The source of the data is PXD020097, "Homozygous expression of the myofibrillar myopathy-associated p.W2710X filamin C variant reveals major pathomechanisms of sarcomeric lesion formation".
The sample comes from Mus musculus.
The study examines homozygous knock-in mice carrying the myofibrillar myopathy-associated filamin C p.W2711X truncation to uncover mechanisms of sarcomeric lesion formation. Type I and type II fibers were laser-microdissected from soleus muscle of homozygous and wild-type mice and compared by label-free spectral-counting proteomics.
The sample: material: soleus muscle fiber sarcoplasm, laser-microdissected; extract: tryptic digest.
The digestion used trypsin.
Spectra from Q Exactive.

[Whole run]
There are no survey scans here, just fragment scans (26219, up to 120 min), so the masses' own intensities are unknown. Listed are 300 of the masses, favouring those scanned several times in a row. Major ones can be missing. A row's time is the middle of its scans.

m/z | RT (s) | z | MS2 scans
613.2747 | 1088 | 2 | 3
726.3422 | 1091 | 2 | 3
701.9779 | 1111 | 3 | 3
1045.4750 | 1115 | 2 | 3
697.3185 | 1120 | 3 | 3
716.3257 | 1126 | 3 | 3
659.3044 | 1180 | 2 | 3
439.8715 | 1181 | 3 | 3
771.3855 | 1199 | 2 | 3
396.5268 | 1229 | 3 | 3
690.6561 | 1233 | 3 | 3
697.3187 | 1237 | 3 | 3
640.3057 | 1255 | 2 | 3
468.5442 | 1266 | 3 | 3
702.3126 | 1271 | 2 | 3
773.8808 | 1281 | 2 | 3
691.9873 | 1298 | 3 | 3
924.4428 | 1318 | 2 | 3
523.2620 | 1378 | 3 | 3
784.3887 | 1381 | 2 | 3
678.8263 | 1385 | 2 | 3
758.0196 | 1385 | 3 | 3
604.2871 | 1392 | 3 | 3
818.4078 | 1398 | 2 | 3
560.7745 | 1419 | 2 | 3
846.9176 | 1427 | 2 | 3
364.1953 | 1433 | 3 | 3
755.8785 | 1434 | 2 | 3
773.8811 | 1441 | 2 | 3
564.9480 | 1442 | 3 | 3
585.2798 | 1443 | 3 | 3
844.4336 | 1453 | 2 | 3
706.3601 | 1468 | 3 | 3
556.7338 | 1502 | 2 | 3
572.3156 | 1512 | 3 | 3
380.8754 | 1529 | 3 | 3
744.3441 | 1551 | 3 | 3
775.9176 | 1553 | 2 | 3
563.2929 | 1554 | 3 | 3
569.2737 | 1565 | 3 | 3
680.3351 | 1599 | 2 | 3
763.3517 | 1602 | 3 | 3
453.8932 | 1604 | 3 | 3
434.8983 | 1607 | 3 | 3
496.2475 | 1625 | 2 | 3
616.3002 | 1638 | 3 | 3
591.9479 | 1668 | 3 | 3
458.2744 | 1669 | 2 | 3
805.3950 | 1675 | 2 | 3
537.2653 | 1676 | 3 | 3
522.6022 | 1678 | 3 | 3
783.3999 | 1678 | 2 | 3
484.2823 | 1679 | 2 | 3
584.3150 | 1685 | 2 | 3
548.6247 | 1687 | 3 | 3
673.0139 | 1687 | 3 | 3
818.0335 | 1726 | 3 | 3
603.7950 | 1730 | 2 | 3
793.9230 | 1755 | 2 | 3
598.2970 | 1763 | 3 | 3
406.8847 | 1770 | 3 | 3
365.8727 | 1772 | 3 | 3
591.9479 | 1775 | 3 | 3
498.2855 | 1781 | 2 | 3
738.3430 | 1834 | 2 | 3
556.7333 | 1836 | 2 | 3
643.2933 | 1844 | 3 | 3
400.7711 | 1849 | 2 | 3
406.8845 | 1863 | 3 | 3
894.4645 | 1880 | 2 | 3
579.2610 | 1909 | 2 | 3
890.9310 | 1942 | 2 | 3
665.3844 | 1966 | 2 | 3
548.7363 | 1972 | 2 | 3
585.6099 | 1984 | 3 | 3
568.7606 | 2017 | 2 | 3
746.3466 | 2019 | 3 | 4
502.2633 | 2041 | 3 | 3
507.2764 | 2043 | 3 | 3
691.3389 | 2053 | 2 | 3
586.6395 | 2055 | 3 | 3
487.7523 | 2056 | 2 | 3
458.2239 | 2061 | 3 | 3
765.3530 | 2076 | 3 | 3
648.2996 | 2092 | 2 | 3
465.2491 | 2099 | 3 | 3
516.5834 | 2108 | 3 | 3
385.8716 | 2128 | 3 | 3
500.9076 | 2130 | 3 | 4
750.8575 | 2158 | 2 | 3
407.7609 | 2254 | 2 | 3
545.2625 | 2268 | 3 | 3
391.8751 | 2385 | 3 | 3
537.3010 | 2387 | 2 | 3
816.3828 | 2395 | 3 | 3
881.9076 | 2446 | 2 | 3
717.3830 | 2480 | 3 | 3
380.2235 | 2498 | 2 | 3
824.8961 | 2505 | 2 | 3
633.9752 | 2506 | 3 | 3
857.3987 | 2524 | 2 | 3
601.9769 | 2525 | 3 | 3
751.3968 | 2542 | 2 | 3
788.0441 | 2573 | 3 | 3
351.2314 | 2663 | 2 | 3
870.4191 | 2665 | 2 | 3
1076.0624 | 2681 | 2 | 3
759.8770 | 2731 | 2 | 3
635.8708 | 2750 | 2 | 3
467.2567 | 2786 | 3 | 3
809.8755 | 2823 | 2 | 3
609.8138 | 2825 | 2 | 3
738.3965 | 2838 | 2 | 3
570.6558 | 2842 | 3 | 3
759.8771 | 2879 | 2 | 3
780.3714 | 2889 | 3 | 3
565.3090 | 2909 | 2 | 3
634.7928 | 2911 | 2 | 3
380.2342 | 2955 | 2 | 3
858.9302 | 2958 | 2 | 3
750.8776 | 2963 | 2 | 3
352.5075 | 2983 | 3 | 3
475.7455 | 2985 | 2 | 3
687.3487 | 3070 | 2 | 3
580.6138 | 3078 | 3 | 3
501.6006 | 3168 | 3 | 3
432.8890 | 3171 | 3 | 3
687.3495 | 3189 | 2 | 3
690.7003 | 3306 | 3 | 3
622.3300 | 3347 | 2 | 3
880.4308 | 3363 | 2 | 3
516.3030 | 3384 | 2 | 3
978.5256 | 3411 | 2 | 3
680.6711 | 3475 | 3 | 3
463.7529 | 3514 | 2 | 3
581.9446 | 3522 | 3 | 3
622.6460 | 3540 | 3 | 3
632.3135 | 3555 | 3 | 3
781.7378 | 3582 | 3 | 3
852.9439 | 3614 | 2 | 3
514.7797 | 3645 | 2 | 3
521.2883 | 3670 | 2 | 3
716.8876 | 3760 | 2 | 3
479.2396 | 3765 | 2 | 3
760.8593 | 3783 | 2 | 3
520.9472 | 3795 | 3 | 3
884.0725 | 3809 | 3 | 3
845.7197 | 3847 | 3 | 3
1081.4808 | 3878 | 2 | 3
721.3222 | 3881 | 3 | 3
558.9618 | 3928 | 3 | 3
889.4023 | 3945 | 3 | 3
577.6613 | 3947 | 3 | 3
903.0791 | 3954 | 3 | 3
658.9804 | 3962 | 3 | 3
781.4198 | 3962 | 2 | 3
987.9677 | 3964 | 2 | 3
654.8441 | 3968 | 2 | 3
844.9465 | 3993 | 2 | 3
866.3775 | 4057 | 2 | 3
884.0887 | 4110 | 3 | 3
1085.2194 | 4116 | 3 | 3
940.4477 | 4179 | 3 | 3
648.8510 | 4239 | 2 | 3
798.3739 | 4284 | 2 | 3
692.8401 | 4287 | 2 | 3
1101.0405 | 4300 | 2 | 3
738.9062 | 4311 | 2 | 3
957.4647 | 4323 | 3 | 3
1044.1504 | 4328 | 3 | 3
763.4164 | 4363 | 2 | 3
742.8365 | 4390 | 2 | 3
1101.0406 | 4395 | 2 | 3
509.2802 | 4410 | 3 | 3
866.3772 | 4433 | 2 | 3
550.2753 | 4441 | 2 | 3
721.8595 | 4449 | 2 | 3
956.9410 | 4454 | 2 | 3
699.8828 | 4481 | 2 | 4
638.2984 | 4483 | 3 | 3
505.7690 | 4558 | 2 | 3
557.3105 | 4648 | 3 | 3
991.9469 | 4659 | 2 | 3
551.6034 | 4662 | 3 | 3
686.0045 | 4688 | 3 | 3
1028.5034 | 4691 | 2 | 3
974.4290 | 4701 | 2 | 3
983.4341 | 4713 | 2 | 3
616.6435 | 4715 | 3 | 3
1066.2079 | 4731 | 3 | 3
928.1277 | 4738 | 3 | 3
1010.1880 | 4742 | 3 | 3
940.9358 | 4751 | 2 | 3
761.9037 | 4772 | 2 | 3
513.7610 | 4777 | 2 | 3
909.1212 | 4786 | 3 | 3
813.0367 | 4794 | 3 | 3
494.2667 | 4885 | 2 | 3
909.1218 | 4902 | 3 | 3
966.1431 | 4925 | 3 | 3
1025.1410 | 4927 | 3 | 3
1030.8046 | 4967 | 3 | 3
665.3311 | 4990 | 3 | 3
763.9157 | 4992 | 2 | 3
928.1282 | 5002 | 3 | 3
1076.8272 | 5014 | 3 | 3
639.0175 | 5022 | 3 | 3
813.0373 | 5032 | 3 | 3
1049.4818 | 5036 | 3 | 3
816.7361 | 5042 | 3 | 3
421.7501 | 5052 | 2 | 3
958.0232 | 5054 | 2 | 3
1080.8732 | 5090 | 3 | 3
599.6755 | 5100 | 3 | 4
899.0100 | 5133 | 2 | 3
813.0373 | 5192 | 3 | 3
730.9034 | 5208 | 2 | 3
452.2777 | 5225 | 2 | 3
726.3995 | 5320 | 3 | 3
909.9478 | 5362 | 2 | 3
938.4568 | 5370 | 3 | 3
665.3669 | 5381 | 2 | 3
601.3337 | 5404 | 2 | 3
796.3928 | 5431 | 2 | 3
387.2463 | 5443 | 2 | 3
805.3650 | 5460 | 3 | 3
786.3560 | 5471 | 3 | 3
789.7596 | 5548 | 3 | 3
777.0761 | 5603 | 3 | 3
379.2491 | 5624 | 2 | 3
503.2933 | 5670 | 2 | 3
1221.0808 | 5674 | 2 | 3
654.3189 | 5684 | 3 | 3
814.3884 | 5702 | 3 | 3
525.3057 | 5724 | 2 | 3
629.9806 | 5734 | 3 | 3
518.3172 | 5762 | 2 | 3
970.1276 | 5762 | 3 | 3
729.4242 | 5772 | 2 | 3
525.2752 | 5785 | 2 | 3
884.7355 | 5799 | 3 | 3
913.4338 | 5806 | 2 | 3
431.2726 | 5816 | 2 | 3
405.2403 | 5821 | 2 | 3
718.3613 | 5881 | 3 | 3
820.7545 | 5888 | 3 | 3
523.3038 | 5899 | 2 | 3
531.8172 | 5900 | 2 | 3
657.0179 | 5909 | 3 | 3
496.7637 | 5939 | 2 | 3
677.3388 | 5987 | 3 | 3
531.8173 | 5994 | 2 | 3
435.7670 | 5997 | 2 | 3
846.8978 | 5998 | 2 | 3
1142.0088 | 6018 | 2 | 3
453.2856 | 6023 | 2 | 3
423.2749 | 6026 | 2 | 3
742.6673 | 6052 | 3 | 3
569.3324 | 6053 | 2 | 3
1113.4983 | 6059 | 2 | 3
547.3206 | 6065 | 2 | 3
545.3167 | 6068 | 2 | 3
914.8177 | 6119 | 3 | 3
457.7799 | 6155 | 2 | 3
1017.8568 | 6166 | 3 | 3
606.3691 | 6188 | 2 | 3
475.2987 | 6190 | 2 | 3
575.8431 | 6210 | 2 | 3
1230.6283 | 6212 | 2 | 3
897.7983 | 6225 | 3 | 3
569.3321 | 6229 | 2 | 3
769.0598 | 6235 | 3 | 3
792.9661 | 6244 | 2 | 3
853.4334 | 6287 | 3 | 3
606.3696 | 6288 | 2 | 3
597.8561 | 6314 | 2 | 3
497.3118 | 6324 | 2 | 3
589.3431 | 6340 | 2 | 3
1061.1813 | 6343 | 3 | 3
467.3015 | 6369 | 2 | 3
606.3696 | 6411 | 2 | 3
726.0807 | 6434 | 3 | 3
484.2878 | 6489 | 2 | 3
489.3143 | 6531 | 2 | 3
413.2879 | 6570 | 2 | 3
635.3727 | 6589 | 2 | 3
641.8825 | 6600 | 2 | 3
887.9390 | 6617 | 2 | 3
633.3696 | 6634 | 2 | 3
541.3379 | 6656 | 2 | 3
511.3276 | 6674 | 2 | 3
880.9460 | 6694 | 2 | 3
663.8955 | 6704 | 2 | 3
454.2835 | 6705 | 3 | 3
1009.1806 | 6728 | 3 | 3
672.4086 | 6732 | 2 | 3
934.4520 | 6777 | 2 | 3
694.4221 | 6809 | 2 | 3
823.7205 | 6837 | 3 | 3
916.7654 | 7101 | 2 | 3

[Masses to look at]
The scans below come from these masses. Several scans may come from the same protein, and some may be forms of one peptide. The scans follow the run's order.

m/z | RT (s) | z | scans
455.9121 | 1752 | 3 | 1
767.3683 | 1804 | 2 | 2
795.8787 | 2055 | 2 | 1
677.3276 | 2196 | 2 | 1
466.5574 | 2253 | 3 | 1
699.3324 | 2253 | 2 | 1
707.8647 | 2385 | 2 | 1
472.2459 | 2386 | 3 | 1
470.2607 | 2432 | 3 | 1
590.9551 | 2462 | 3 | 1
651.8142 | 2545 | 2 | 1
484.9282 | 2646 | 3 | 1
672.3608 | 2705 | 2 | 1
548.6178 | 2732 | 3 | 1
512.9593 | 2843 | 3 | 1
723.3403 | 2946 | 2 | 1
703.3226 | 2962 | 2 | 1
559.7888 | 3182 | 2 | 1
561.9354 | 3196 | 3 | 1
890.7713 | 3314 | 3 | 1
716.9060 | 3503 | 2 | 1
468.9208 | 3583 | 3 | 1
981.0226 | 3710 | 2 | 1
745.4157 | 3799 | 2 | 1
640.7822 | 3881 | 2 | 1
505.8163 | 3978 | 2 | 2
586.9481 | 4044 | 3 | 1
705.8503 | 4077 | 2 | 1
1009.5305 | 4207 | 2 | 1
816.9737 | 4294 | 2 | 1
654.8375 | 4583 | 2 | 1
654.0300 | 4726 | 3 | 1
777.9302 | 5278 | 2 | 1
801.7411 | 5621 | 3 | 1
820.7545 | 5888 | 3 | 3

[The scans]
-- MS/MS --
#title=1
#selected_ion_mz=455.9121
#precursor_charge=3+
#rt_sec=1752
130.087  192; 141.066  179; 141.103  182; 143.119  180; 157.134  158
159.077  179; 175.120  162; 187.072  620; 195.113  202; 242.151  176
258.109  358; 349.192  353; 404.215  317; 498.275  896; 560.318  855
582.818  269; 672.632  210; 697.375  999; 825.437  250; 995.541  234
Peptide: ADAIGIQHAK[Formyl]ASR (prob. 75%); ADAIGIQHAKAS[Formyl]R (prob. 10%); none of these (prob. 15%)
Positional isomers that this scan does not fully resolve.
From: Nebulin (Neb, A0A571BF58)
Peak annotations for the leading candidate: {"159.077": "a2", "175.120": "y1", "187.072": "b2", "242.151": "int. IQ", "258.109": "b3", "349.192": "y6(2+)", "404.215": "y7-H2O(2+)", "498.275": "y9(2+)", "560.318": "y5", "697.375": "y6", "825.437": "y7", "995.541": "y9"}

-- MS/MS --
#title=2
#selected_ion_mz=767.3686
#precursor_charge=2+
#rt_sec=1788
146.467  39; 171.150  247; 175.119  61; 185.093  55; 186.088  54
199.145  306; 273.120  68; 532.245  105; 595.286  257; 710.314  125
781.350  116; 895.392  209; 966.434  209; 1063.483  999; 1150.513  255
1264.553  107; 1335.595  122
Peptide: VVANSPANADYQER (prob. 99%)
From: Isoform 2 of LIM domain-binding protein 3 (Ldb3, Q9JKS4-2) (or a close relative)
Peak annotations: {"171.150": "a2", "175.119": "y1", "185.093": "int. SP", "186.088": "int. AN", "199.145": "b2", "273.120": "int. ANS", "532.245": "y9(2+)", "595.286": "y4", "710.314": "y5", "781.350": "y6", "895.392": "y7", "966.434": "y8", "1063.483": "y9", "1150.513": "y10", "1264.553": "y11", "1335.595": "y12"}

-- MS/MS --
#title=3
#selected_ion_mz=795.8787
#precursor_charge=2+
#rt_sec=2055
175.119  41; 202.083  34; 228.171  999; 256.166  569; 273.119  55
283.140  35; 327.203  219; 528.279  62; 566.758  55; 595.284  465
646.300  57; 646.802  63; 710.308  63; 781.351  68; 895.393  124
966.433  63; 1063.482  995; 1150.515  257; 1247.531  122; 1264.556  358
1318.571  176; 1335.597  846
Against scan 2, this peptide measures about 57.02 Da heavier. The peaks in common include that scan's y5, y6, y7, y8, y9, y10, y11 and y12. Moved by the same mass: that scan's b2 to 256.166.
Peptide: [Carbamidomethyl]-VVANSPANADYQER (prob. 70%); none of these (prob. 30%)
From: Isoform 2 of LIM domain-binding protein 3 (Ldb3, Q9JKS4-2) (or a close relative), if the peptide is right
Peak annotations: {"175.119": "y1", "202.083": "int. NS", "228.171": "a2", "256.166": "b2", "273.119": "int. ANS", "283.140": "int. PAN", "327.203": "b3", "528.279": "b5", "566.758": "y10-H2O(2+)", "595.284": "y4", "710.308": "y5", "781.351": "y6", "895.393": "y7", "966.433": "y8", "1063.482": "y9", "1150.515": "y10", "1247.531": "y11-NH3", "1264.556": "y11", "1318.571": "y12-NH3", "1335.597": "y12"}

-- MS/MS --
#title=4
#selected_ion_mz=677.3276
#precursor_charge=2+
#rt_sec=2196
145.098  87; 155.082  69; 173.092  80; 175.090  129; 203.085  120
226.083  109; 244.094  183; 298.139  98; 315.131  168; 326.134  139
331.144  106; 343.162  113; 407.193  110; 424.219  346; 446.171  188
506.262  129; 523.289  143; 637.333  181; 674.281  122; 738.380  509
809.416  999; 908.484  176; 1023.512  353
Peptide: MAQDVATNVNYK (prob. 99%)
From: Nebulin (Neb, A0A571BF58)
Peak annotations: {"145.098": "int. AT-CO", "155.082": "int. AT-H2O", "173.092": "int. AT", "175.090": "a2", "203.085": "b2", "244.094": "int. QD", "315.131": "int. AQD", "331.144": "b3", "343.162": "int. QDV", "407.193": "y3-NH3", "424.219": "y3", "446.171": "b4", "506.262": "y4-NH3", "523.289": "y4", "637.333": "y5", "738.380": "y6", "809.416": "y7", "908.484": "y8", "1023.512": "y9"}

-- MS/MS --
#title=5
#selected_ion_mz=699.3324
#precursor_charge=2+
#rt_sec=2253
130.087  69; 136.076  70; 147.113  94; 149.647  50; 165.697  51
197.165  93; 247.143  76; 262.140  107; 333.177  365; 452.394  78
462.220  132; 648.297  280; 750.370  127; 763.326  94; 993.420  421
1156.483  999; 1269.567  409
Peptide: KLYTEDWEADK (prob. 99%)
From: Nebulin (Neb, A0A571BF58)
Peak annotations: {"130.087": "y1-NH3", "136.076": "immonium Y", "147.113": "y1", "262.140": "y2", "333.177": "y3", "462.220": "y4", "648.297": "y5", "750.370": "b6", "763.326": "y6", "993.420": "y8", "1156.483": "y9", "1269.567": "y10"}

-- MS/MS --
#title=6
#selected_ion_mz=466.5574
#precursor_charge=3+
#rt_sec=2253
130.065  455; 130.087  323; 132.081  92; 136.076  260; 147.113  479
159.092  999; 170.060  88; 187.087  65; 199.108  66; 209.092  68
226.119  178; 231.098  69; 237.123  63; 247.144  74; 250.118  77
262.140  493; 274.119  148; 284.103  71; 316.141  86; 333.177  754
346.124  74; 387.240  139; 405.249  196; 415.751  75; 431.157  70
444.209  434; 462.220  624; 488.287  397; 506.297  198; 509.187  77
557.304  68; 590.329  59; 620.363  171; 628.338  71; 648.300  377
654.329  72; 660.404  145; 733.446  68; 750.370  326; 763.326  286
The same neutral mass as scan 5, in a different charge state and at about the same time. Shared peaks include scan 5's b6, y1, y2, y3, y4, y5 and y6.
Peptide: KLYTEDWEADK (prob. 99%)
From: Nebulin (Neb, A0A571BF58)
Peak annotations: {"130.087": "y1-NH3", "136.076": "immonium Y", "147.113": "y1", "159.092": "immonium W", "231.098": "int. TE", "262.140": "y2", "316.141": "y5-NH3(2+)", "333.177": "y3", "346.124": "int. TED", "387.240": "b3-H2O", "405.249": "b3", "431.157": "int. EDW", "444.209": "y4-H2O", "462.220": "y4", "488.287": "b4-H2O", "506.297": "b4", "509.187": "int. YTED", "648.300": "y5", "750.370": "b6", "763.326": "y6"}

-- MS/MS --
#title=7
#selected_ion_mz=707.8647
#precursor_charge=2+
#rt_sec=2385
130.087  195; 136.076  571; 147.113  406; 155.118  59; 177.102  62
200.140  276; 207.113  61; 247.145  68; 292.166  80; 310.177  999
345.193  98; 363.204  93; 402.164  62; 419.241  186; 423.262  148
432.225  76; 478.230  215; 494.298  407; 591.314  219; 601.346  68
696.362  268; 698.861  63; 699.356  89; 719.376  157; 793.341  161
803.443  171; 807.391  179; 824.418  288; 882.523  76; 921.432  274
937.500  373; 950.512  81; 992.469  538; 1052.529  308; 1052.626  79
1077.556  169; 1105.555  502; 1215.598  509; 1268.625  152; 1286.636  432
Peptide: KAYDLQSDAIYK (prob. 99%)
From: Nebulin (Neb, A0A571BF58)
Peak annotations: {"130.087": "y1-NH3", "136.076": "immonium Y", "147.113": "y1", "200.140": "b2", "292.166": "y2-H2O", "310.177": "y2", "345.193": "b3-H2O", "363.204": "b3", "402.164": "int. QSDA", "423.262": "y3", "478.230": "b4", "494.298": "y4", "591.314": "b5", "696.362": "y6", "698.861": "precursor-H2O(2+)", "699.356": "precursor-NH3(2+)", "719.376": "b6", "807.391": "y7-NH3", "824.418": "y7", "921.432": "b8", "937.500": "y8", "992.469": "b9", "1052.529": "y9", "1077.556": "a10", "1105.555": "b10", "1215.598": "y10", "1268.625": "b11", "1286.636": "y11"}

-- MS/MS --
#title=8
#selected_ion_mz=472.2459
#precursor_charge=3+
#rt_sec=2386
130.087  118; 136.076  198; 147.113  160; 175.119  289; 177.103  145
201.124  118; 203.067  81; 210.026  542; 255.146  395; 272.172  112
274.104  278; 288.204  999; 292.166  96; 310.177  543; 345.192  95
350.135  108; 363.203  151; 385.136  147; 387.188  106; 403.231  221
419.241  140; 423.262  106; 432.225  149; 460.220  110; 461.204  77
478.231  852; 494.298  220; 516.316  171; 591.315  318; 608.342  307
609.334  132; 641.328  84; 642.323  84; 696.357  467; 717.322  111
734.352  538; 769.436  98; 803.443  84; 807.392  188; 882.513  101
The same neutral mass as scan 7, at another charge and at about the same time. Shared peaks include scan 7's b3, b4, b5, y1, y2, y3, y4 and y6.
Peptide: KAYDLQSDAIYK (prob. 99%)
From: Nebulin (Neb, A0A571BF58)
Peak annotations: {"130.087": "y1-NH3", "136.076": "immonium Y", "147.113": "y1", "203.067": "int. SD", "274.104": "int. SDA", "292.166": "y2-H2O", "310.177": "y2", "345.192": "b3-H2O", "350.135": "int. AYD", "363.203": "b3", "387.188": "int. SDAI", "423.262": "y3", "460.220": "b4-H2O", "461.204": "b4-NH3", "478.231": "b4", "494.298": "y4", "591.315": "b5", "696.357": "y6", "807.392": "y7-NH3"}

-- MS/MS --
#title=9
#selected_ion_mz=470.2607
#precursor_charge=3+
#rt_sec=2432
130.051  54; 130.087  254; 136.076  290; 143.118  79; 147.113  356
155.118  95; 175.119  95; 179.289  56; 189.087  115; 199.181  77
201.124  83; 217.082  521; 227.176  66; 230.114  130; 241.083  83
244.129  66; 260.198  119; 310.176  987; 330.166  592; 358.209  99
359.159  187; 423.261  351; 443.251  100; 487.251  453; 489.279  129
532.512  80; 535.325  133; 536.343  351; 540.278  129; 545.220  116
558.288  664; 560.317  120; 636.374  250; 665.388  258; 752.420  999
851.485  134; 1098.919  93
Peptide: KTQEAVSELIYK (prob. 99%)
From: Nebulin (Neb, A0A571BF58)
Peak annotations: {"130.087": "y1-NH3", "136.076": "immonium Y", "147.113": "y1", "189.087": "int. SE-CO", "199.181": "int. LI-CO", "217.082": "int. SE", "227.176": "int. LI", "230.114": "int. TQ", "244.129": "b4(2+)", "310.176": "y2", "330.166": "int. SEL", "358.209": "b3", "359.159": "int. TQE", "423.261": "y3", "443.251": "int. SELI", "487.251": "b4", "536.343": "y4", "540.278": "b5-H2O", "558.288": "b5", "665.388": "y5", "752.420": "y6", "851.485": "y7"}

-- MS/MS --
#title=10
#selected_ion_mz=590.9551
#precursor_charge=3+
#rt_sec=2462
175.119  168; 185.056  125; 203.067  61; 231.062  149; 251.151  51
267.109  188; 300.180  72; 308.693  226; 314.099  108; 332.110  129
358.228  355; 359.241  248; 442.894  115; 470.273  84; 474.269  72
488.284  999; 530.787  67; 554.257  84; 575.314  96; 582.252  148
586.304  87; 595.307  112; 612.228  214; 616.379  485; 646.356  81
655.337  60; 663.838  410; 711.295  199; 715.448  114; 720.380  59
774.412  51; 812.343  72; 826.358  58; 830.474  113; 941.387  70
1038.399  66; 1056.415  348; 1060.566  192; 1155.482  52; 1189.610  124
Peptide: DDTLHETEDVKEAIR (prob. 99%)
From: Cytochrome b-c1 complex subunit 7 (Uqcrb, Q9D855)
Peak annotations: {"175.119": "y1", "203.067": "a2", "231.062": "b2", "251.151": "int. LH", "267.109": "int. HE", "300.180": "y5-NH3(2+)", "308.693": "y5(2+)", "314.099": "b3-H2O", "332.110": "b3", "358.228": "y6(2+)", "359.241": "y3", "470.273": "y4-H2O", "488.284": "y4", "530.787": "y9(2+)", "554.257": "a5", "582.252": "b5", "586.304": "y10-H2O(2+)", "595.307": "y10(2+)", "616.379": "y5", "663.838": "y11(2+)", "711.295": "b6", "715.448": "y6", "720.380": "y12(2+)", "812.343": "b7", "830.474": "y7", "941.387": "b8", "1038.399": "b9-H2O", "1056.415": "b9", "1060.566": "y9", "1155.482": "b10", "1189.610": "y10"}

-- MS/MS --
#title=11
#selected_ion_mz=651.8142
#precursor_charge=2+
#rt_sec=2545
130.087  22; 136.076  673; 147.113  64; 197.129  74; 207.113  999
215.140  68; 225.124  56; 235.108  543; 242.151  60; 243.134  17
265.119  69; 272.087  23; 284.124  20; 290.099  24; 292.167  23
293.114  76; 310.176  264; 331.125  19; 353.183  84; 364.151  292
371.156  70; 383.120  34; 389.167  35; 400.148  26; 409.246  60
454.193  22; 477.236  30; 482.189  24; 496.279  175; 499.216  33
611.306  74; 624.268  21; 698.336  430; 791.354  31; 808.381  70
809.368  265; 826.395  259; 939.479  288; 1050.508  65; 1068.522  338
Peptide: AYELQSDSVYK (prob. 99%)
From: Nebulin (Neb, A0A571BF58)
Peak annotations: {"130.087": "y1-NH3", "136.076": "immonium Y", "147.113": "y1", "207.113": "a2", "215.140": "int. EL-CO", "225.124": "int. EL-H2O", "235.108": "b2", "242.151": "int. LQ", "243.134": "int. EL", "265.119": "int. YE-CO", "272.087": "int. SDS-H2O", "290.099": "int. SDS", "292.167": "y2-H2O", "293.114": "int. YE", "310.176": "y2", "331.125": "int. QSD", "364.151": "b3", "389.167": "int. SDSV", "409.246": "y3", "477.236": "b4", "496.279": "y4", "611.306": "y5", "698.336": "y6", "808.381": "y7-H2O", "809.368": "y7-NH3", "826.395": "y7", "939.479": "y8", "1050.508": "y9-H2O", "1068.522": "y9"}

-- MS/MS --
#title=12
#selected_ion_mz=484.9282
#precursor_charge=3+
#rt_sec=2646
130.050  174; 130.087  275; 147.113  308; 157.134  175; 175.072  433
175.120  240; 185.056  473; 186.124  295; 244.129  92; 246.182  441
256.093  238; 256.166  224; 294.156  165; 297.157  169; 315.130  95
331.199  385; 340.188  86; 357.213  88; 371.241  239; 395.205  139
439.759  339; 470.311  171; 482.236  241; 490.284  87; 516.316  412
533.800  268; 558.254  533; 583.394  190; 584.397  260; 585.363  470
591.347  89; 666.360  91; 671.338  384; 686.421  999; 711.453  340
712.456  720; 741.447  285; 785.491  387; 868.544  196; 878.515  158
Peptide: DSALSTHK[Formyl]PIEVK (prob. 90%)
From: Isoform 2 of LIM domain-binding protein 3 (Ldb3, Q9JKS4-2) (or a close relative)
Peak annotations: {"130.087": "y1-NH3", "147.113": "y1", "175.072": "a2", "185.056": "b2-H2O", "246.182": "y2", "256.093": "b3-H2O", "340.188": "int. PIE", "357.213": "y3-H2O", "395.205": "int. THK[Formyl]", "439.759": "y7(2+)", "482.236": "int. STHK[Formyl]", "490.284": "y8(2+)", "533.800": "y9(2+)", "585.363": "y5", "741.447": "y6", "878.515": "y7"}

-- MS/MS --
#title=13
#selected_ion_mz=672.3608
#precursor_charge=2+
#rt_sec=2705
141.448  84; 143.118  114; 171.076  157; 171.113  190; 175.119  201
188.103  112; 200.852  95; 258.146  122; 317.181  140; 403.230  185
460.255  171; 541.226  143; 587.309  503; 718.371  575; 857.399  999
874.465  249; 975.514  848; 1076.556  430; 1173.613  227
Peptide: VAPTTK[Formyl]TVDLDR (prob. 90%)
From: Nebulin (Neb, A0A571BF58)
Peak annotations: {"143.118": "a2", "171.113": "b2", "175.119": "y1", "258.146": "int. TK[Formyl]", "403.230": "y3", "587.309": "y10(2+)", "718.371": "y6", "874.465": "y7", "975.514": "y8", "1076.556": "y9", "1173.613": "y10"}

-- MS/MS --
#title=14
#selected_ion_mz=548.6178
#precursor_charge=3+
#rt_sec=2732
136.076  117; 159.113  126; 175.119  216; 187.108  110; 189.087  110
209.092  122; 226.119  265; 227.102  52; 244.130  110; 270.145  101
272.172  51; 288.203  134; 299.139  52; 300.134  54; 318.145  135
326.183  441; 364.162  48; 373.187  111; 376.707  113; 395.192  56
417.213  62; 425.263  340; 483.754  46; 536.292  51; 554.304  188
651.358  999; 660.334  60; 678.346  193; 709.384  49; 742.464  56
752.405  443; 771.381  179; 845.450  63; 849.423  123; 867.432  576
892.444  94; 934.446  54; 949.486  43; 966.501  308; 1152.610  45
Peptide: DKFTSVVDTPEHLR (prob. 99%)
From: Nebulin (Neb, A0A571BF58)
Peak annotations: {"159.113": "int. SV-CO", "175.119": "y1", "187.108": "int. SV", "189.087": "int. TS", "226.119": "b2-H2O", "227.102": "b2-NH3", "244.130": "b2", "288.203": "y2", "326.183": "y5(2+)", "364.162": "int. PEH", "373.187": "b3-H2O", "376.707": "y6(2+)", "425.263": "y3", "483.754": "y8(2+)", "536.292": "y4-H2O", "554.304": "y4", "651.358": "y5", "660.334": "b6-H2O", "678.346": "b6", "752.405": "y6", "849.423": "y7-H2O", "867.432": "y7", "892.444": "b8", "966.501": "y8", "1152.610": "y10"}

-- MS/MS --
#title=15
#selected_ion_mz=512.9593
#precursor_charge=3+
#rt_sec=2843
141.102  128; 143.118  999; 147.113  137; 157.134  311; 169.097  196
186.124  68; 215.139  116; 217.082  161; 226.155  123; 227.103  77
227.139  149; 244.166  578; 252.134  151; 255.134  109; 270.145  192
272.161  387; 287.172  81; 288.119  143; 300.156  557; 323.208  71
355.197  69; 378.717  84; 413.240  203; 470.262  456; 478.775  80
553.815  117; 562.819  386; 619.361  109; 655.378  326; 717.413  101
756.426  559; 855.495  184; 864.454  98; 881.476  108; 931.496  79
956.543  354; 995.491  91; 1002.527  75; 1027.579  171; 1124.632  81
Peptide: ALDLTMRHQ[Deamidated]ILPK (prob. 45%); none of these (prob. 55%)
From: Cytochrome b-c1 complex subunit 7 (Uqcrb, Q9D855), if the peptide is right
Peak annotations: {"147.113": "y1", "157.134": "a2", "226.155": "y2-H2O", "227.139": "y2-NH3", "244.166": "y2", "272.161": "a3", "300.156": "b3", "413.240": "b4", "553.815": "y9-H2O(2+)", "562.819": "y9(2+)", "619.361": "y10(2+)", "1124.632": "y9"}

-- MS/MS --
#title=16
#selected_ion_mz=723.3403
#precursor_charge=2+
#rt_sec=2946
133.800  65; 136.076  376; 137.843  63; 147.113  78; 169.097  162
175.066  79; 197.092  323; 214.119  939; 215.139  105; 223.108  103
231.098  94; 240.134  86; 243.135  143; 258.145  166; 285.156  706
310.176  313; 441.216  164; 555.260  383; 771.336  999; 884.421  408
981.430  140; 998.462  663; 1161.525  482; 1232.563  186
Peptide: VNAYNISENMYK (prob. 99%)
From: Nebulin (Neb, A0A571BF58)
Peak annotations: {"136.076": "immonium Y", "147.113": "y1", "197.092": "b2-NH3", "214.119": "b2", "285.156": "b3", "310.176": "y2", "441.216": "y3", "555.260": "y4", "771.336": "y6", "884.421": "y7", "981.430": "y8-NH3", "998.462": "y8", "1161.525": "y9", "1232.563": "y10"}

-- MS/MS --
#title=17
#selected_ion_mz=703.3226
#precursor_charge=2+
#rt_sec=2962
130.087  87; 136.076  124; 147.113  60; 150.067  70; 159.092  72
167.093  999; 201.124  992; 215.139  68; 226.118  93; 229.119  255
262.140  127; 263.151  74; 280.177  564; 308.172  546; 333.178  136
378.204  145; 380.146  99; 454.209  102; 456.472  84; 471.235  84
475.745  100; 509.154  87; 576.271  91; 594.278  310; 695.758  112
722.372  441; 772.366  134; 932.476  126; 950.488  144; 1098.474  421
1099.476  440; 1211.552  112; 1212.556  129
Peptide: H[Carbamidomethyl]LYTEAWDADK (prob. 50%); [Carbamidomethyl]-HLYTEAWDADK (prob. 35%)
Positional isomers that this scan does not fully resolve.
From: Nebulin (Neb, A0A571BF58)
Peak annotations for the leading candidate: {"130.087": "y1-NH3", "136.076": "immonium Y", "147.113": "y1", "159.092": "immonium W", "167.093": "a1", "262.140": "y2", "280.177": "a2", "308.172": "b2", "333.178": "y3", "378.204": "int. LYT", "471.235": "b3", "772.366": "b6", "1098.474": "y9", "1099.476": "y9 13C", "1211.552": "y10", "1212.556": "y10 13C"}

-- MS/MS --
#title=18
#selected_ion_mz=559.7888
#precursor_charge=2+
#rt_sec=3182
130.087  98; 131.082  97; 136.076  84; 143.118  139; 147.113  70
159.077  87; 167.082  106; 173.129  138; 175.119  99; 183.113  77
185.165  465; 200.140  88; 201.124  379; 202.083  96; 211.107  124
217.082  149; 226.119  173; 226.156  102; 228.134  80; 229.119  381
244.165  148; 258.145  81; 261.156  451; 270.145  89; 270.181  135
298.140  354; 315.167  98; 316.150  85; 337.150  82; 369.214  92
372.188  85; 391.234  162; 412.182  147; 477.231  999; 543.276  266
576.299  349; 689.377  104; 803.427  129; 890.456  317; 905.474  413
Peptide: [Formyl]-TVSNLVSENK (prob. 85%); none of these (prob. 15%)
From: Nebulin (Neb, A0A571BF58)
Peak annotations: {"130.087": "y1-NH3", "147.113": "y1", "200.140": "int. NL-CO", "201.124": "a2", "202.083": "int. SN", "211.107": "b2-H2O", "217.082": "int. SE", "228.134": "int. NL", "229.119": "b2", "261.156": "y2", "298.140": "b3-H2O", "315.167": "int. SNL", "316.150": "b3", "372.188": "y3-H2O", "412.182": "b4-H2O", "477.231": "y4", "543.276": "b5", "576.299": "y5", "689.377": "y6", "803.427": "y7", "890.456": "y8"}

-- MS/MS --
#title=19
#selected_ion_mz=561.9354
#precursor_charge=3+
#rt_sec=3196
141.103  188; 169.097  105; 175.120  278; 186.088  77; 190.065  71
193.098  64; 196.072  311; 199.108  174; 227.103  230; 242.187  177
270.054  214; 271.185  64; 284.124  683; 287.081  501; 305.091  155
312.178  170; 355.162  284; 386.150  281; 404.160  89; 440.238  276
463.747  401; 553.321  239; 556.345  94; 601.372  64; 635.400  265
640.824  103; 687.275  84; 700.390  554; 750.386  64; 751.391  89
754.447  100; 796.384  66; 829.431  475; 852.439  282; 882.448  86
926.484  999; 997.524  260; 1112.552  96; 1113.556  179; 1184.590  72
Peptide: [Carbamidomethyl]-C[Carbamidomethyl]SVPADAPEFIQHR (prob. 75%); none of these (prob. 25%)
From: Nebulin (Neb, A0A571BF58), if the peptide is right
Peak annotations: {"141.103": "int. PA-CO", "169.097": "int. PA", "175.120": "y1", "190.065": "a1", "199.108": "int. PE-CO", "227.103": "int. PE", "284.124": "int. PAD", "287.081": "b2-H2O", "305.091": "b2", "312.178": "y2", "355.162": "int. PADA", "386.150": "b3-H2O", "404.160": "b3", "440.238": "y3", "463.747": "y7(2+)", "553.321": "y4", "640.824": "y11(2+)", "687.275": "b6", "700.390": "y5", "829.431": "y6", "926.484": "y7", "997.524": "y8", "1112.552": "y9"}

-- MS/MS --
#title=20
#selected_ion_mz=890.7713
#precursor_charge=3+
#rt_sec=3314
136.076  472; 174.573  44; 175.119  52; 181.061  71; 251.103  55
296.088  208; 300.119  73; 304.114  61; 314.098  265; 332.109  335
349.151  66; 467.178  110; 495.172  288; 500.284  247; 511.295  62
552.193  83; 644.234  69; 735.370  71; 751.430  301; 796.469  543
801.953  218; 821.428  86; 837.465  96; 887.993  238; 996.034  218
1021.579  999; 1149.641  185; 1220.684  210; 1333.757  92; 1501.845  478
Peptide: [Formyl]-TSDYGQSETATPALAQPQPAKPVER (prob. 90%)
From: Nebulin (Neb, A0A571BF58)
Peak annotations: {"136.076": "immonium Y", "175.119": "y1", "304.114": "a3", "314.098": "b3-H2O", "332.109": "b3", "349.151": "int. YGQ", "467.178": "a4", "495.172": "b4", "500.284": "y4", "511.295": "y9(2+)", "552.193": "b5", "751.430": "y14(2+)", "796.469": "y7", "801.953": "y15(2+)", "837.465": "y16(2+)", "887.993": "y17(2+)", "996.034": "y19(2+)", "1021.579": "y9", "1149.641": "y10", "1220.684": "y11", "1333.757": "y12", "1501.845": "y14"}

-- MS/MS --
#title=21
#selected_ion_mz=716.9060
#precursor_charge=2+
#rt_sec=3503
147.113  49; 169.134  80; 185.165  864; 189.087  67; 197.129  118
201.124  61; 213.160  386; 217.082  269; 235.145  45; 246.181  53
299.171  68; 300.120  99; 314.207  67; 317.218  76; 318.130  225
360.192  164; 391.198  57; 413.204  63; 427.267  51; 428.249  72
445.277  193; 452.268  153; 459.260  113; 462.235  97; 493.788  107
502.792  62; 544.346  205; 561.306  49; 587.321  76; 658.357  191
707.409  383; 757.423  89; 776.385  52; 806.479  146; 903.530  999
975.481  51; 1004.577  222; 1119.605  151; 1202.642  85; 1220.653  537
Peptide: LVTDTPVYVQAVK (prob. 99%)
From: Nebulin (Neb, A0A571BF58)
Peak annotations: {"147.113": "y1", "169.134": "int. PV-CO", "185.165": "a2", "189.087": "int. TD-CO", "197.129": "int. PV", "201.124": "int. VT", "213.160": "b2", "217.082": "int. TD", "246.181": "y2", "299.171": "int. VQA", "300.120": "int. TDT-H2O", "314.207": "b3", "317.218": "y3", "318.130": "int. TDT", "360.192": "int. PVY", "391.198": "int. YVQ", "413.204": "int. DTPV", "427.267": "y4-H2O", "428.249": "y4-NH3", "445.277": "y4", "452.268": "y8(2+)", "459.260": "int. PVYV", "462.235": "int. YVQA", "493.788": "y9-H2O(2+)", "502.792": "y9(2+)", "544.346": "y5", "587.321": "int. PVYVQ", "658.357": "int. PVYVQA", "707.409": "y6", "806.479": "y7", "903.530": "y8", "1004.577": "y9", "1119.605": "y10", "1202.642": "y11-H2O", "1220.653": "y11"}

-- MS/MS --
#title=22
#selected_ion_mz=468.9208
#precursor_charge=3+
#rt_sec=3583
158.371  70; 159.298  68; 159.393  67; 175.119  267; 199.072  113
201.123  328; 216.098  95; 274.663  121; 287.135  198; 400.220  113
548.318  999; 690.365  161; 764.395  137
Peptide: TNALQISEPLYR (prob. 99%)
From: Nebulin (Neb, A0A571BF58)
Peak annotations: {"175.119": "y1", "199.072": "b2-NH3", "201.123": "int. IS", "216.098": "b2", "274.663": "y4(2+)", "287.135": "b3", "400.220": "b4", "548.318": "y4", "764.395": "y6"}

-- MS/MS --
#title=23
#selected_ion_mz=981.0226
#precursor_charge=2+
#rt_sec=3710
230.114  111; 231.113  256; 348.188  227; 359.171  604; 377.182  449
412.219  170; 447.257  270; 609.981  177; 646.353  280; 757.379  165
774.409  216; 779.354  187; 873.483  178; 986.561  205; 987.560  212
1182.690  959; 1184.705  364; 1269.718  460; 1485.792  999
Peptide: FTQVTDSPVLVQAQVNSK (prob. 99%)
From: Nebulin (Neb, A0A571BF58)
Peak annotations: {"230.114": "int. TQ", "231.113": "b2-H2O", "348.188": "y3", "359.171": "b3-H2O", "377.182": "b3", "447.257": "y4", "646.353": "y6", "757.379": "y7-NH3", "774.409": "y7", "779.354": "b7", "873.483": "y8", "986.561": "y9", "987.560": "y9 13C", "1182.690": "y11", "1269.718": "y12", "1485.792": "y14"}

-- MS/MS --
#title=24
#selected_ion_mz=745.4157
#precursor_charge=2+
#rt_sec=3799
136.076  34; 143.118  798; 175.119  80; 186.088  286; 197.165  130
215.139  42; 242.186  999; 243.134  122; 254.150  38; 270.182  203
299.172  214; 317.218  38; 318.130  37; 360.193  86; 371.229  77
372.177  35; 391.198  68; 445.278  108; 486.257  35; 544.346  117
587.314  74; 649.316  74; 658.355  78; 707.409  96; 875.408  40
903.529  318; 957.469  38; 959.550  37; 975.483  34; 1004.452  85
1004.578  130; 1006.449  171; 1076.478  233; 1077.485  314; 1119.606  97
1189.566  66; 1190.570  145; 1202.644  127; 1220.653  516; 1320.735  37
Compared with scan 21, this peptide measures about 57.02 Da heavier. Recurring here: scan 21's y3, y4, y5, y6, y8, y9, y10 and y11. Shifted by that mass: that scan's b2 to 270.182, b3 to 371.229.
Peptide: [Carbamidomethyl]-LVTDTPVYVQAVK (prob. 65%); none of these (prob. 35%)
From: Nebulin (Neb, A0A571BF58), if the peptide is right
Peak annotations: {"136.076": "immonium Y", "143.118": "a1", "242.186": "a2", "270.182": "b2", "299.172": "int. VQA", "317.218": "y3", "318.130": "int. TDT", "360.193": "int. PVY", "371.229": "b3", "391.198": "int. YVQ", "445.278": "y4", "486.257": "b4", "544.346": "y5", "658.355": "int. PVYVQA", "707.409": "y6", "903.529": "y8", "1004.578": "y9", "1119.606": "y10", "1202.644": "y11-H2O", "1220.653": "y11"}

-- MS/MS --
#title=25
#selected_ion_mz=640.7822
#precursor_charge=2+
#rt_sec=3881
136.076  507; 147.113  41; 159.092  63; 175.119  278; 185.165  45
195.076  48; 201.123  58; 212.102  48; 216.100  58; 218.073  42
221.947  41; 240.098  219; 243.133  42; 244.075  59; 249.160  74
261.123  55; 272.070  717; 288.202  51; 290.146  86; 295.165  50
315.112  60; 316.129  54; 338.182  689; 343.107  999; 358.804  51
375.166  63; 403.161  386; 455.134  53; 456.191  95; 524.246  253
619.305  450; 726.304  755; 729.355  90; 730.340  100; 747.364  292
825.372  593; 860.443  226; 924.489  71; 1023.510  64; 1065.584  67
Peptide: C[Carbamidomethyl]Q[Ammonia-loss]ALVSDADYR (prob. 75%); none of these (prob. 25%)
From: Nebulin (Neb, A0A571BF58), if the peptide is right
Peak annotations: {"136.076": "immonium Y", "175.119": "y1", "244.075": "a2", "272.070": "b2", "315.112": "a3", "338.182": "y2", "343.107": "b3", "456.191": "b4", "524.246": "y4", "726.304": "y6", "825.372": "y7"}

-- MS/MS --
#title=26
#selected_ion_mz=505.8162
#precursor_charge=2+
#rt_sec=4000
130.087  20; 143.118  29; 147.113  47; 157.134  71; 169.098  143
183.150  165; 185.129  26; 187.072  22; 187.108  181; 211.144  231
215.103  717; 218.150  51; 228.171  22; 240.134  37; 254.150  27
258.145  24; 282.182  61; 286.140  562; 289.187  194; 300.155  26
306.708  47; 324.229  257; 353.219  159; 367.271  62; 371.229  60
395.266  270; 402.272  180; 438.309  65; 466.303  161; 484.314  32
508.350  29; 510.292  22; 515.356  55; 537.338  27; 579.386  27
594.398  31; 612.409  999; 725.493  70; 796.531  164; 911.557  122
Peptide: VDAIPLLAAK (prob. 99%)
From: Nebulin (Neb, A0A571BF58)
Peak annotations: {"130.087": "y1-NH3", "147.113": "y1", "157.134": "int. AI-CO", "183.150": "int. IP-CO", "185.129": "int. AI", "187.072": "int. DA", "187.108": "a2", "211.144": "int. IP", "215.103": "b2", "218.150": "y2", "258.145": "a3", "282.182": "int. AIP", "286.140": "b3", "289.187": "y3", "300.155": "int. DAI", "306.708": "y6(2+)", "324.229": "int. IPL", "395.266": "int. AIPL", "402.272": "y4", "466.303": "int. PLLAA", "515.356": "y5", "612.409": "y6", "725.493": "y7", "796.531": "y8", "911.557": "y9"}

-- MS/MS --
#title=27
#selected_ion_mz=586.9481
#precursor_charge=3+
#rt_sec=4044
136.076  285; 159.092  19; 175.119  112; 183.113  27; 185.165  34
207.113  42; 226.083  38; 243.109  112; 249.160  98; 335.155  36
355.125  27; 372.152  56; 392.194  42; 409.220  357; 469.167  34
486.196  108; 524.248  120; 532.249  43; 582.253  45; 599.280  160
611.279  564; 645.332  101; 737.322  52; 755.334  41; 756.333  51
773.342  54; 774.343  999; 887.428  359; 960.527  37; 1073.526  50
Peptide: NQENISSVLYSDSFR (prob. 99%)
From: Nebulin (Neb, A0A571BF58)
Peak annotations: {"136.076": "immonium Y", "175.119": "y1", "226.083": "b2-NH3", "243.109": "b2", "355.125": "b3-NH3", "372.152": "b3", "392.194": "y3-NH3", "409.220": "y3", "469.167": "b4-NH3", "486.196": "b4", "524.248": "y4", "582.253": "b5-NH3", "599.280": "b5", "611.279": "y5", "755.334": "b7-H2O", "756.333": "y6-H2O", "773.342": "b7", "774.343": "y6", "887.428": "y7", "1073.526": "y9"}

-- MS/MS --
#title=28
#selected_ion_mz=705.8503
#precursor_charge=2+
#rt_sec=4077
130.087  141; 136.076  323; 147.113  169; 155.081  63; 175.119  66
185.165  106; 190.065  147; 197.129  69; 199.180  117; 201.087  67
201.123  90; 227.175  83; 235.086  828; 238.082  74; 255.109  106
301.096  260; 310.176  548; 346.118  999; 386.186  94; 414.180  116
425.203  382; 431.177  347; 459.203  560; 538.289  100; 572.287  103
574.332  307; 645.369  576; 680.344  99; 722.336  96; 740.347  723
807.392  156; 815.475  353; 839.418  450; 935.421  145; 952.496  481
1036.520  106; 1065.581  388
Peptide: [Carbamidomethyl]-C[Carbamidomethyl]QILVSDIDYK (prob. 75%); none of these (prob. 25%)
From: Nebulin (Neb, A0A571BF58), if the peptide is right
Peak annotations: {"130.087": "y1-NH3", "136.076": "immonium Y", "147.113": "y1", "190.065": "a1", "199.180": "int. IL-CO", "227.175": "int. IL", "310.176": "y2", "346.118": "b2", "425.203": "y3", "431.177": "int. SDID", "459.203": "b3", "538.289": "y4", "572.287": "b4", "722.336": "y6-H2O", "740.347": "y6", "839.418": "y7", "952.496": "y8", "1065.581": "y9"}

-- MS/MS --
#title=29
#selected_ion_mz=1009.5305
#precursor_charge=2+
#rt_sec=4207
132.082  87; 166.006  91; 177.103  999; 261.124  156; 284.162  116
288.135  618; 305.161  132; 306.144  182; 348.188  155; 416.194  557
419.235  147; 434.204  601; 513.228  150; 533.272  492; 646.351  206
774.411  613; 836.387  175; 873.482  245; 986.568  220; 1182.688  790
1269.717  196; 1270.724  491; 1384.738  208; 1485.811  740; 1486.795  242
Relative to scan 23, this peptide measures about 57.02 Da heavier. Recurring here: scan 23's y3, y6, y7, y8, y9, y11, y12 and y14. Shifted by that mass: that scan's b3 to 434.204, b7 to 836.387.
Peptide: [Carbamidomethyl]-FTQVTDSPVLVQAQVNSK (prob. 75%); none of these (prob. 25%)
From: Nebulin (Neb, A0A571BF58), if the peptide is right
Peak annotations: {"177.103": "a1", "284.162": "int. SPV", "288.135": "b2-H2O", "306.144": "b2", "348.188": "y3", "416.194": "b3-H2O", "434.204": "b3", "533.272": "b4", "646.351": "y6", "774.411": "y7", "836.387": "b7", "873.482": "y8", "986.568": "y9", "1182.688": "y11", "1269.717": "y12", "1384.738": "y13", "1485.811": "y14"}

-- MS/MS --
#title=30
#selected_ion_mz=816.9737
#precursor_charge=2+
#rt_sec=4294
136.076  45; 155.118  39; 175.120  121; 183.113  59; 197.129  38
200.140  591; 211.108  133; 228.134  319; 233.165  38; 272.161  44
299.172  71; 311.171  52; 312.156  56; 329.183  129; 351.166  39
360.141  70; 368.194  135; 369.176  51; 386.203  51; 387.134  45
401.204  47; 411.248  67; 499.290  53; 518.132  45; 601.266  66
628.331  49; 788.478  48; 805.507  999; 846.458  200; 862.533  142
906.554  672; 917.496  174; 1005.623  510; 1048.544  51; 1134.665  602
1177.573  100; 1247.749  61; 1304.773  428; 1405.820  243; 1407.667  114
Peptide: NLTGLEVTPALLHVR (prob. 99%)
From: Nebulin (Neb, A0A571BF58)
Peak annotations: {"175.120": "y1", "200.140": "a2", "211.108": "b2-NH3", "228.134": "b2", "272.161": "int. LTG", "311.171": "b3-H2O", "312.156": "b3-NH3", "329.183": "b3", "368.194": "b4-H2O", "369.176": "b4-NH3", "386.203": "b4", "401.204": "int. TGLE", "411.248": "y3", "499.290": "b5", "628.331": "b6", "788.478": "y7-NH3", "805.507": "y7", "906.554": "y8", "1005.623": "y9", "1134.665": "y10", "1247.749": "y11", "1304.773": "y12", "1405.820": "y13"}
Probable second peptide in the scan: NLTEEMAGLDETIAK, 2+, precursor 817.90. Ions: y8 846.458, y9 917.496, y10 1048.544, y11 1177.573, y13 1407.667

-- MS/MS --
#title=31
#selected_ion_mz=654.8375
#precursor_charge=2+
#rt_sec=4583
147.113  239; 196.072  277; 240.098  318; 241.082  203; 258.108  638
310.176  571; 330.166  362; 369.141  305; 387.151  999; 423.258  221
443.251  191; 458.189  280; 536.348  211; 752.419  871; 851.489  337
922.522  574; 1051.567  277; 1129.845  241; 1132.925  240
Against scan 9, the neutral mass is about 100.10 Da lighter. Recurring here: scan 9's y1, y2, y3, y4, y6 and y7. Shifted by that mass: scan 9's b3 to 258.108 (b2 here), b4 to 387.151 (b3 here), b5 to 458.189 (b4 here).
Peptide: [Formyl]-TQEAVSELIYK (prob. 85%); none of these (prob. 15%)
From: Nebulin (Neb, A0A571BF58)
Peak annotations: {"147.113": "y1", "240.098": "b2-H2O", "241.082": "b2-NH3", "258.108": "b2", "310.176": "y2", "330.166": "int. SEL", "369.141": "b3-H2O", "387.151": "b3", "423.258": "y3", "443.251": "int. SELI", "458.189": "b4", "536.348": "y4", "752.419": "y6", "851.489": "y7", "922.522": "y8", "1051.567": "y9"}

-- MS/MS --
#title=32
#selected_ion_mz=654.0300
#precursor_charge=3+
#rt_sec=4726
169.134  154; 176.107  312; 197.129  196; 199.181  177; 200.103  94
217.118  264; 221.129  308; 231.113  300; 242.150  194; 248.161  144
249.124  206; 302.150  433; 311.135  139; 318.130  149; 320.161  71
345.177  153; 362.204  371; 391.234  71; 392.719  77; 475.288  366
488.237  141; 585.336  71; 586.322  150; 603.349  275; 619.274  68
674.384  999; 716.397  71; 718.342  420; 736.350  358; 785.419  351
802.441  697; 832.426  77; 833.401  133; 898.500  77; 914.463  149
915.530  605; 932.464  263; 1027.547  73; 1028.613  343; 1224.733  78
Peptide: FTAVTDTPVLLQAQLNTK (prob. 99%)
From: Nebulin (Neb, A0A571BF58)
Peak annotations: {"169.134": "int. PV-CO", "197.129": "int. PV", "200.103": "int. QA", "221.129": "a2", "231.113": "b2-H2O", "242.150": "int. LQ", "248.161": "y2", "249.124": "b2", "302.150": "b3-H2O", "318.130": "int. TDT", "320.161": "b3", "345.177": "y3-NH3", "362.204": "y3", "392.719": "y7-H2O(2+)", "475.288": "y4", "585.336": "y5-H2O", "586.322": "y5-NH3", "603.349": "y5", "674.384": "y6", "718.342": "b7-H2O", "736.350": "b7", "785.419": "y7-NH3", "802.441": "y7", "833.401": "b8", "898.500": "y8-NH3", "914.463": "b9-H2O", "915.530": "y8", "1027.547": "b10-H2O", "1028.613": "y9", "1224.733": "y11"}

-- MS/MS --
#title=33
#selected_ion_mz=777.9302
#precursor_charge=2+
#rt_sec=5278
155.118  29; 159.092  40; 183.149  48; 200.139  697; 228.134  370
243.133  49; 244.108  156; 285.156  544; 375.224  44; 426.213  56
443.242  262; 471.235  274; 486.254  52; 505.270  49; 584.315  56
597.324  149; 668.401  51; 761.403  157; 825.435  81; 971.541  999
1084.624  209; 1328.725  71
Peptide: [Carbamidomethyl]-GIGWIPIGSLEVEK (prob. 40%); none of these (prob. 60%)
From: Nebulin (Neb, A0A571BF58), if the peptide is right
Peak annotations: {"159.092": "immonium W", "200.139": "a2", "228.134": "b2", "243.133": "int. LE", "244.108": "int. GW", "285.156": "b3", "375.224": "y3", "443.242": "a4", "471.235": "b4", "486.254": "y4-H2O", "584.315": "b5", "597.324": "int. PIGSLE", "761.403": "y7", "971.541": "y9", "1084.624": "y10"}

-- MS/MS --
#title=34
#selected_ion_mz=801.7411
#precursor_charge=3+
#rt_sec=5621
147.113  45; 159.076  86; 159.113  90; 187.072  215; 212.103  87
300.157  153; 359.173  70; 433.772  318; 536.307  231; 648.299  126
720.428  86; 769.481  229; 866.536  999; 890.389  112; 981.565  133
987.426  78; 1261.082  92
Peptide: DALANYPNFTSVEDPPEIVLAK (prob. 90%)
From: Nebulin (Neb, A0A571BF58)
Peak annotations: {"147.113": "y1", "159.076": "a2", "187.072": "b2", "212.103": "int. PN", "300.157": "b3", "359.173": "int. PNF", "433.772": "y8(2+)", "536.307": "int. PPEIV", "648.299": "b6", "769.481": "y7", "866.536": "y8", "981.565": "y9"}

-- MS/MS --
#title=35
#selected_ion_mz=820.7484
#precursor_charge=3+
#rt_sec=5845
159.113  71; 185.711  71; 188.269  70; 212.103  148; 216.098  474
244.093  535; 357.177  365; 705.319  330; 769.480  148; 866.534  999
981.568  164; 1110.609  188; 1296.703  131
Peptide: [Carbamidomethyl]-DALANYPNFTSVEDPPEIVLAK (prob. 35%); none of these (prob. 65%)
From: Nebulin (Neb, A0A571BF58), if the peptide is right
Peak annotations: {"212.103": "int. PN", "216.098": "a2", "244.093": "b2", "357.177": "b3", "705.319": "b6", "769.480": "y7", "866.534": "y8", "981.568": "y9", "1110.609": "y10", "1296.703": "y12"}

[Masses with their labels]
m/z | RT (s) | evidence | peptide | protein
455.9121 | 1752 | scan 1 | ADAIGIQHAK[Formyl]ASR (site uncertain) | Neb
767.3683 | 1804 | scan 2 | VVANSPANADYQER | Ldb3 (or a close relative)
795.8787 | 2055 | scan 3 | [Carbamidomethyl]-VVANSPANADYQER (uncertain) | Ldb3 (or a close relative), if the peptide is right
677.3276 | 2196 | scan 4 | MAQDVATNVNYK | Neb
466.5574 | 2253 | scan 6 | KLYTEDWEADK | Neb
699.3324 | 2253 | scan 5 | KLYTEDWEADK | Neb
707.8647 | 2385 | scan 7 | KAYDLQSDAIYK | Neb
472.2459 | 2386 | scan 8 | KAYDLQSDAIYK | Neb
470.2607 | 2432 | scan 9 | KTQEAVSELIYK | Neb
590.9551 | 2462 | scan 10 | DDTLHETEDVKEAIR | Uqcrb
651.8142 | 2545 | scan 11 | AYELQSDSVYK | Neb
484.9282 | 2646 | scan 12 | DSALSTHK[Formyl]PIEVK | Ldb3 (or a close relative)
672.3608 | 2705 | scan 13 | VAPTTK[Formyl]TVDLDR | Neb
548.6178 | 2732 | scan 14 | DKFTSVVDTPEHLR | Neb
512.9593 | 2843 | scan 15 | ALDLTMRHQ[Deamidated]ILPK (only a guess) | Uqcrb, if the peptide is right
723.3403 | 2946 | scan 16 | VNAYNISENMYK | Neb
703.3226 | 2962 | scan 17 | H[Carbamidomethyl]LYTEAWDADK (site uncertain) | Neb
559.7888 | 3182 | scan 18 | [Formyl]-TVSNLVSENK | Neb
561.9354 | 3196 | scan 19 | [Carbamidomethyl]-C[Carbamidomethyl]SVPADAPEFIQHR (uncertain) | Neb, if the peptide is right
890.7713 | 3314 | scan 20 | [Formyl]-TSDYGQSETATPALAQPQPAKPVER | Neb
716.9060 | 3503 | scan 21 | LVTDTPVYVQAVK | Neb
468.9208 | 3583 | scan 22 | TNALQISEPLYR | Neb
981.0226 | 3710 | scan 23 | FTQVTDSPVLVQAQVNSK | Neb
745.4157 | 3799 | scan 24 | [Carbamidomethyl]-LVTDTPVYVQAVK (uncertain) | Neb, if the peptide is right
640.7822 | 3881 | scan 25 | C[Carbamidomethyl]Q[Ammonia-loss]ALVSDADYR (uncertain) | Neb, if the peptide is right
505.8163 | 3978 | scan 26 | VDAIPLLAAK | Neb
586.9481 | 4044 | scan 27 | NQENISSVLYSDSFR | Neb
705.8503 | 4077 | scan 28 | [Carbamidomethyl]-C[Carbamidomethyl]QILVSDIDYK (uncertain) | Neb, if the peptide is right
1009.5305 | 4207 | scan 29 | [Carbamidomethyl]-FTQVTDSPVLVQAQVNSK (uncertain) | Neb, if the peptide is right
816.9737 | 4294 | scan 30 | NLTGLEVTPALLHVR | Neb
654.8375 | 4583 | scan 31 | [Formyl]-TQEAVSELIYK | Neb
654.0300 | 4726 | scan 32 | FTAVTDTPVLLQAQLNTK | Neb
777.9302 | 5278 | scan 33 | [Carbamidomethyl]-GIGWIPIGSLEVEK (only a guess) | Neb, if the peptide is right
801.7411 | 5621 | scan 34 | DALANYPNFTSVEDPPEIVLAK | Neb
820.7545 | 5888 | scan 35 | [Carbamidomethyl]-DALANYPNFTSVEDPPEIVLAK (only a guess) | Neb, if the peptide is right

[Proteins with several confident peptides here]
- Scans 1, 4, 5, 6, 7, 8, 9, 11, 13, 14, 16, 17, 18, 20, 21, 22, 23, 26, 27, 30, 31, 32 and 34: 21 peptides of Nebulin (Neb, A0A571BF58). These scans cover residues 39-63, 200-210, 497-514, 572-581, 744-761, 1037-1048, 1390-1401, 3931-3941, 4099-4109, 4409-4420, 4470-4482, 4584-4595, 5116-5137, 5616-5628, 5650-5661, 5770-5781, 6209-6222, 6401-6410, 6708-6722 and 7245-7259 of its 7523 residues. Scans 19, 24, 25, 28, 29, 33 and 35 may belong here too.
- Scans 2 and 12: 2 peptides of Isoform 2 of LIM domain-binding protein 3 (Ldb3, Q9JKS4-2). These scans cover residues 108-121 and 129-141 of its 684 residues. Each could also come from a close relative. Scan 3 may belong here too.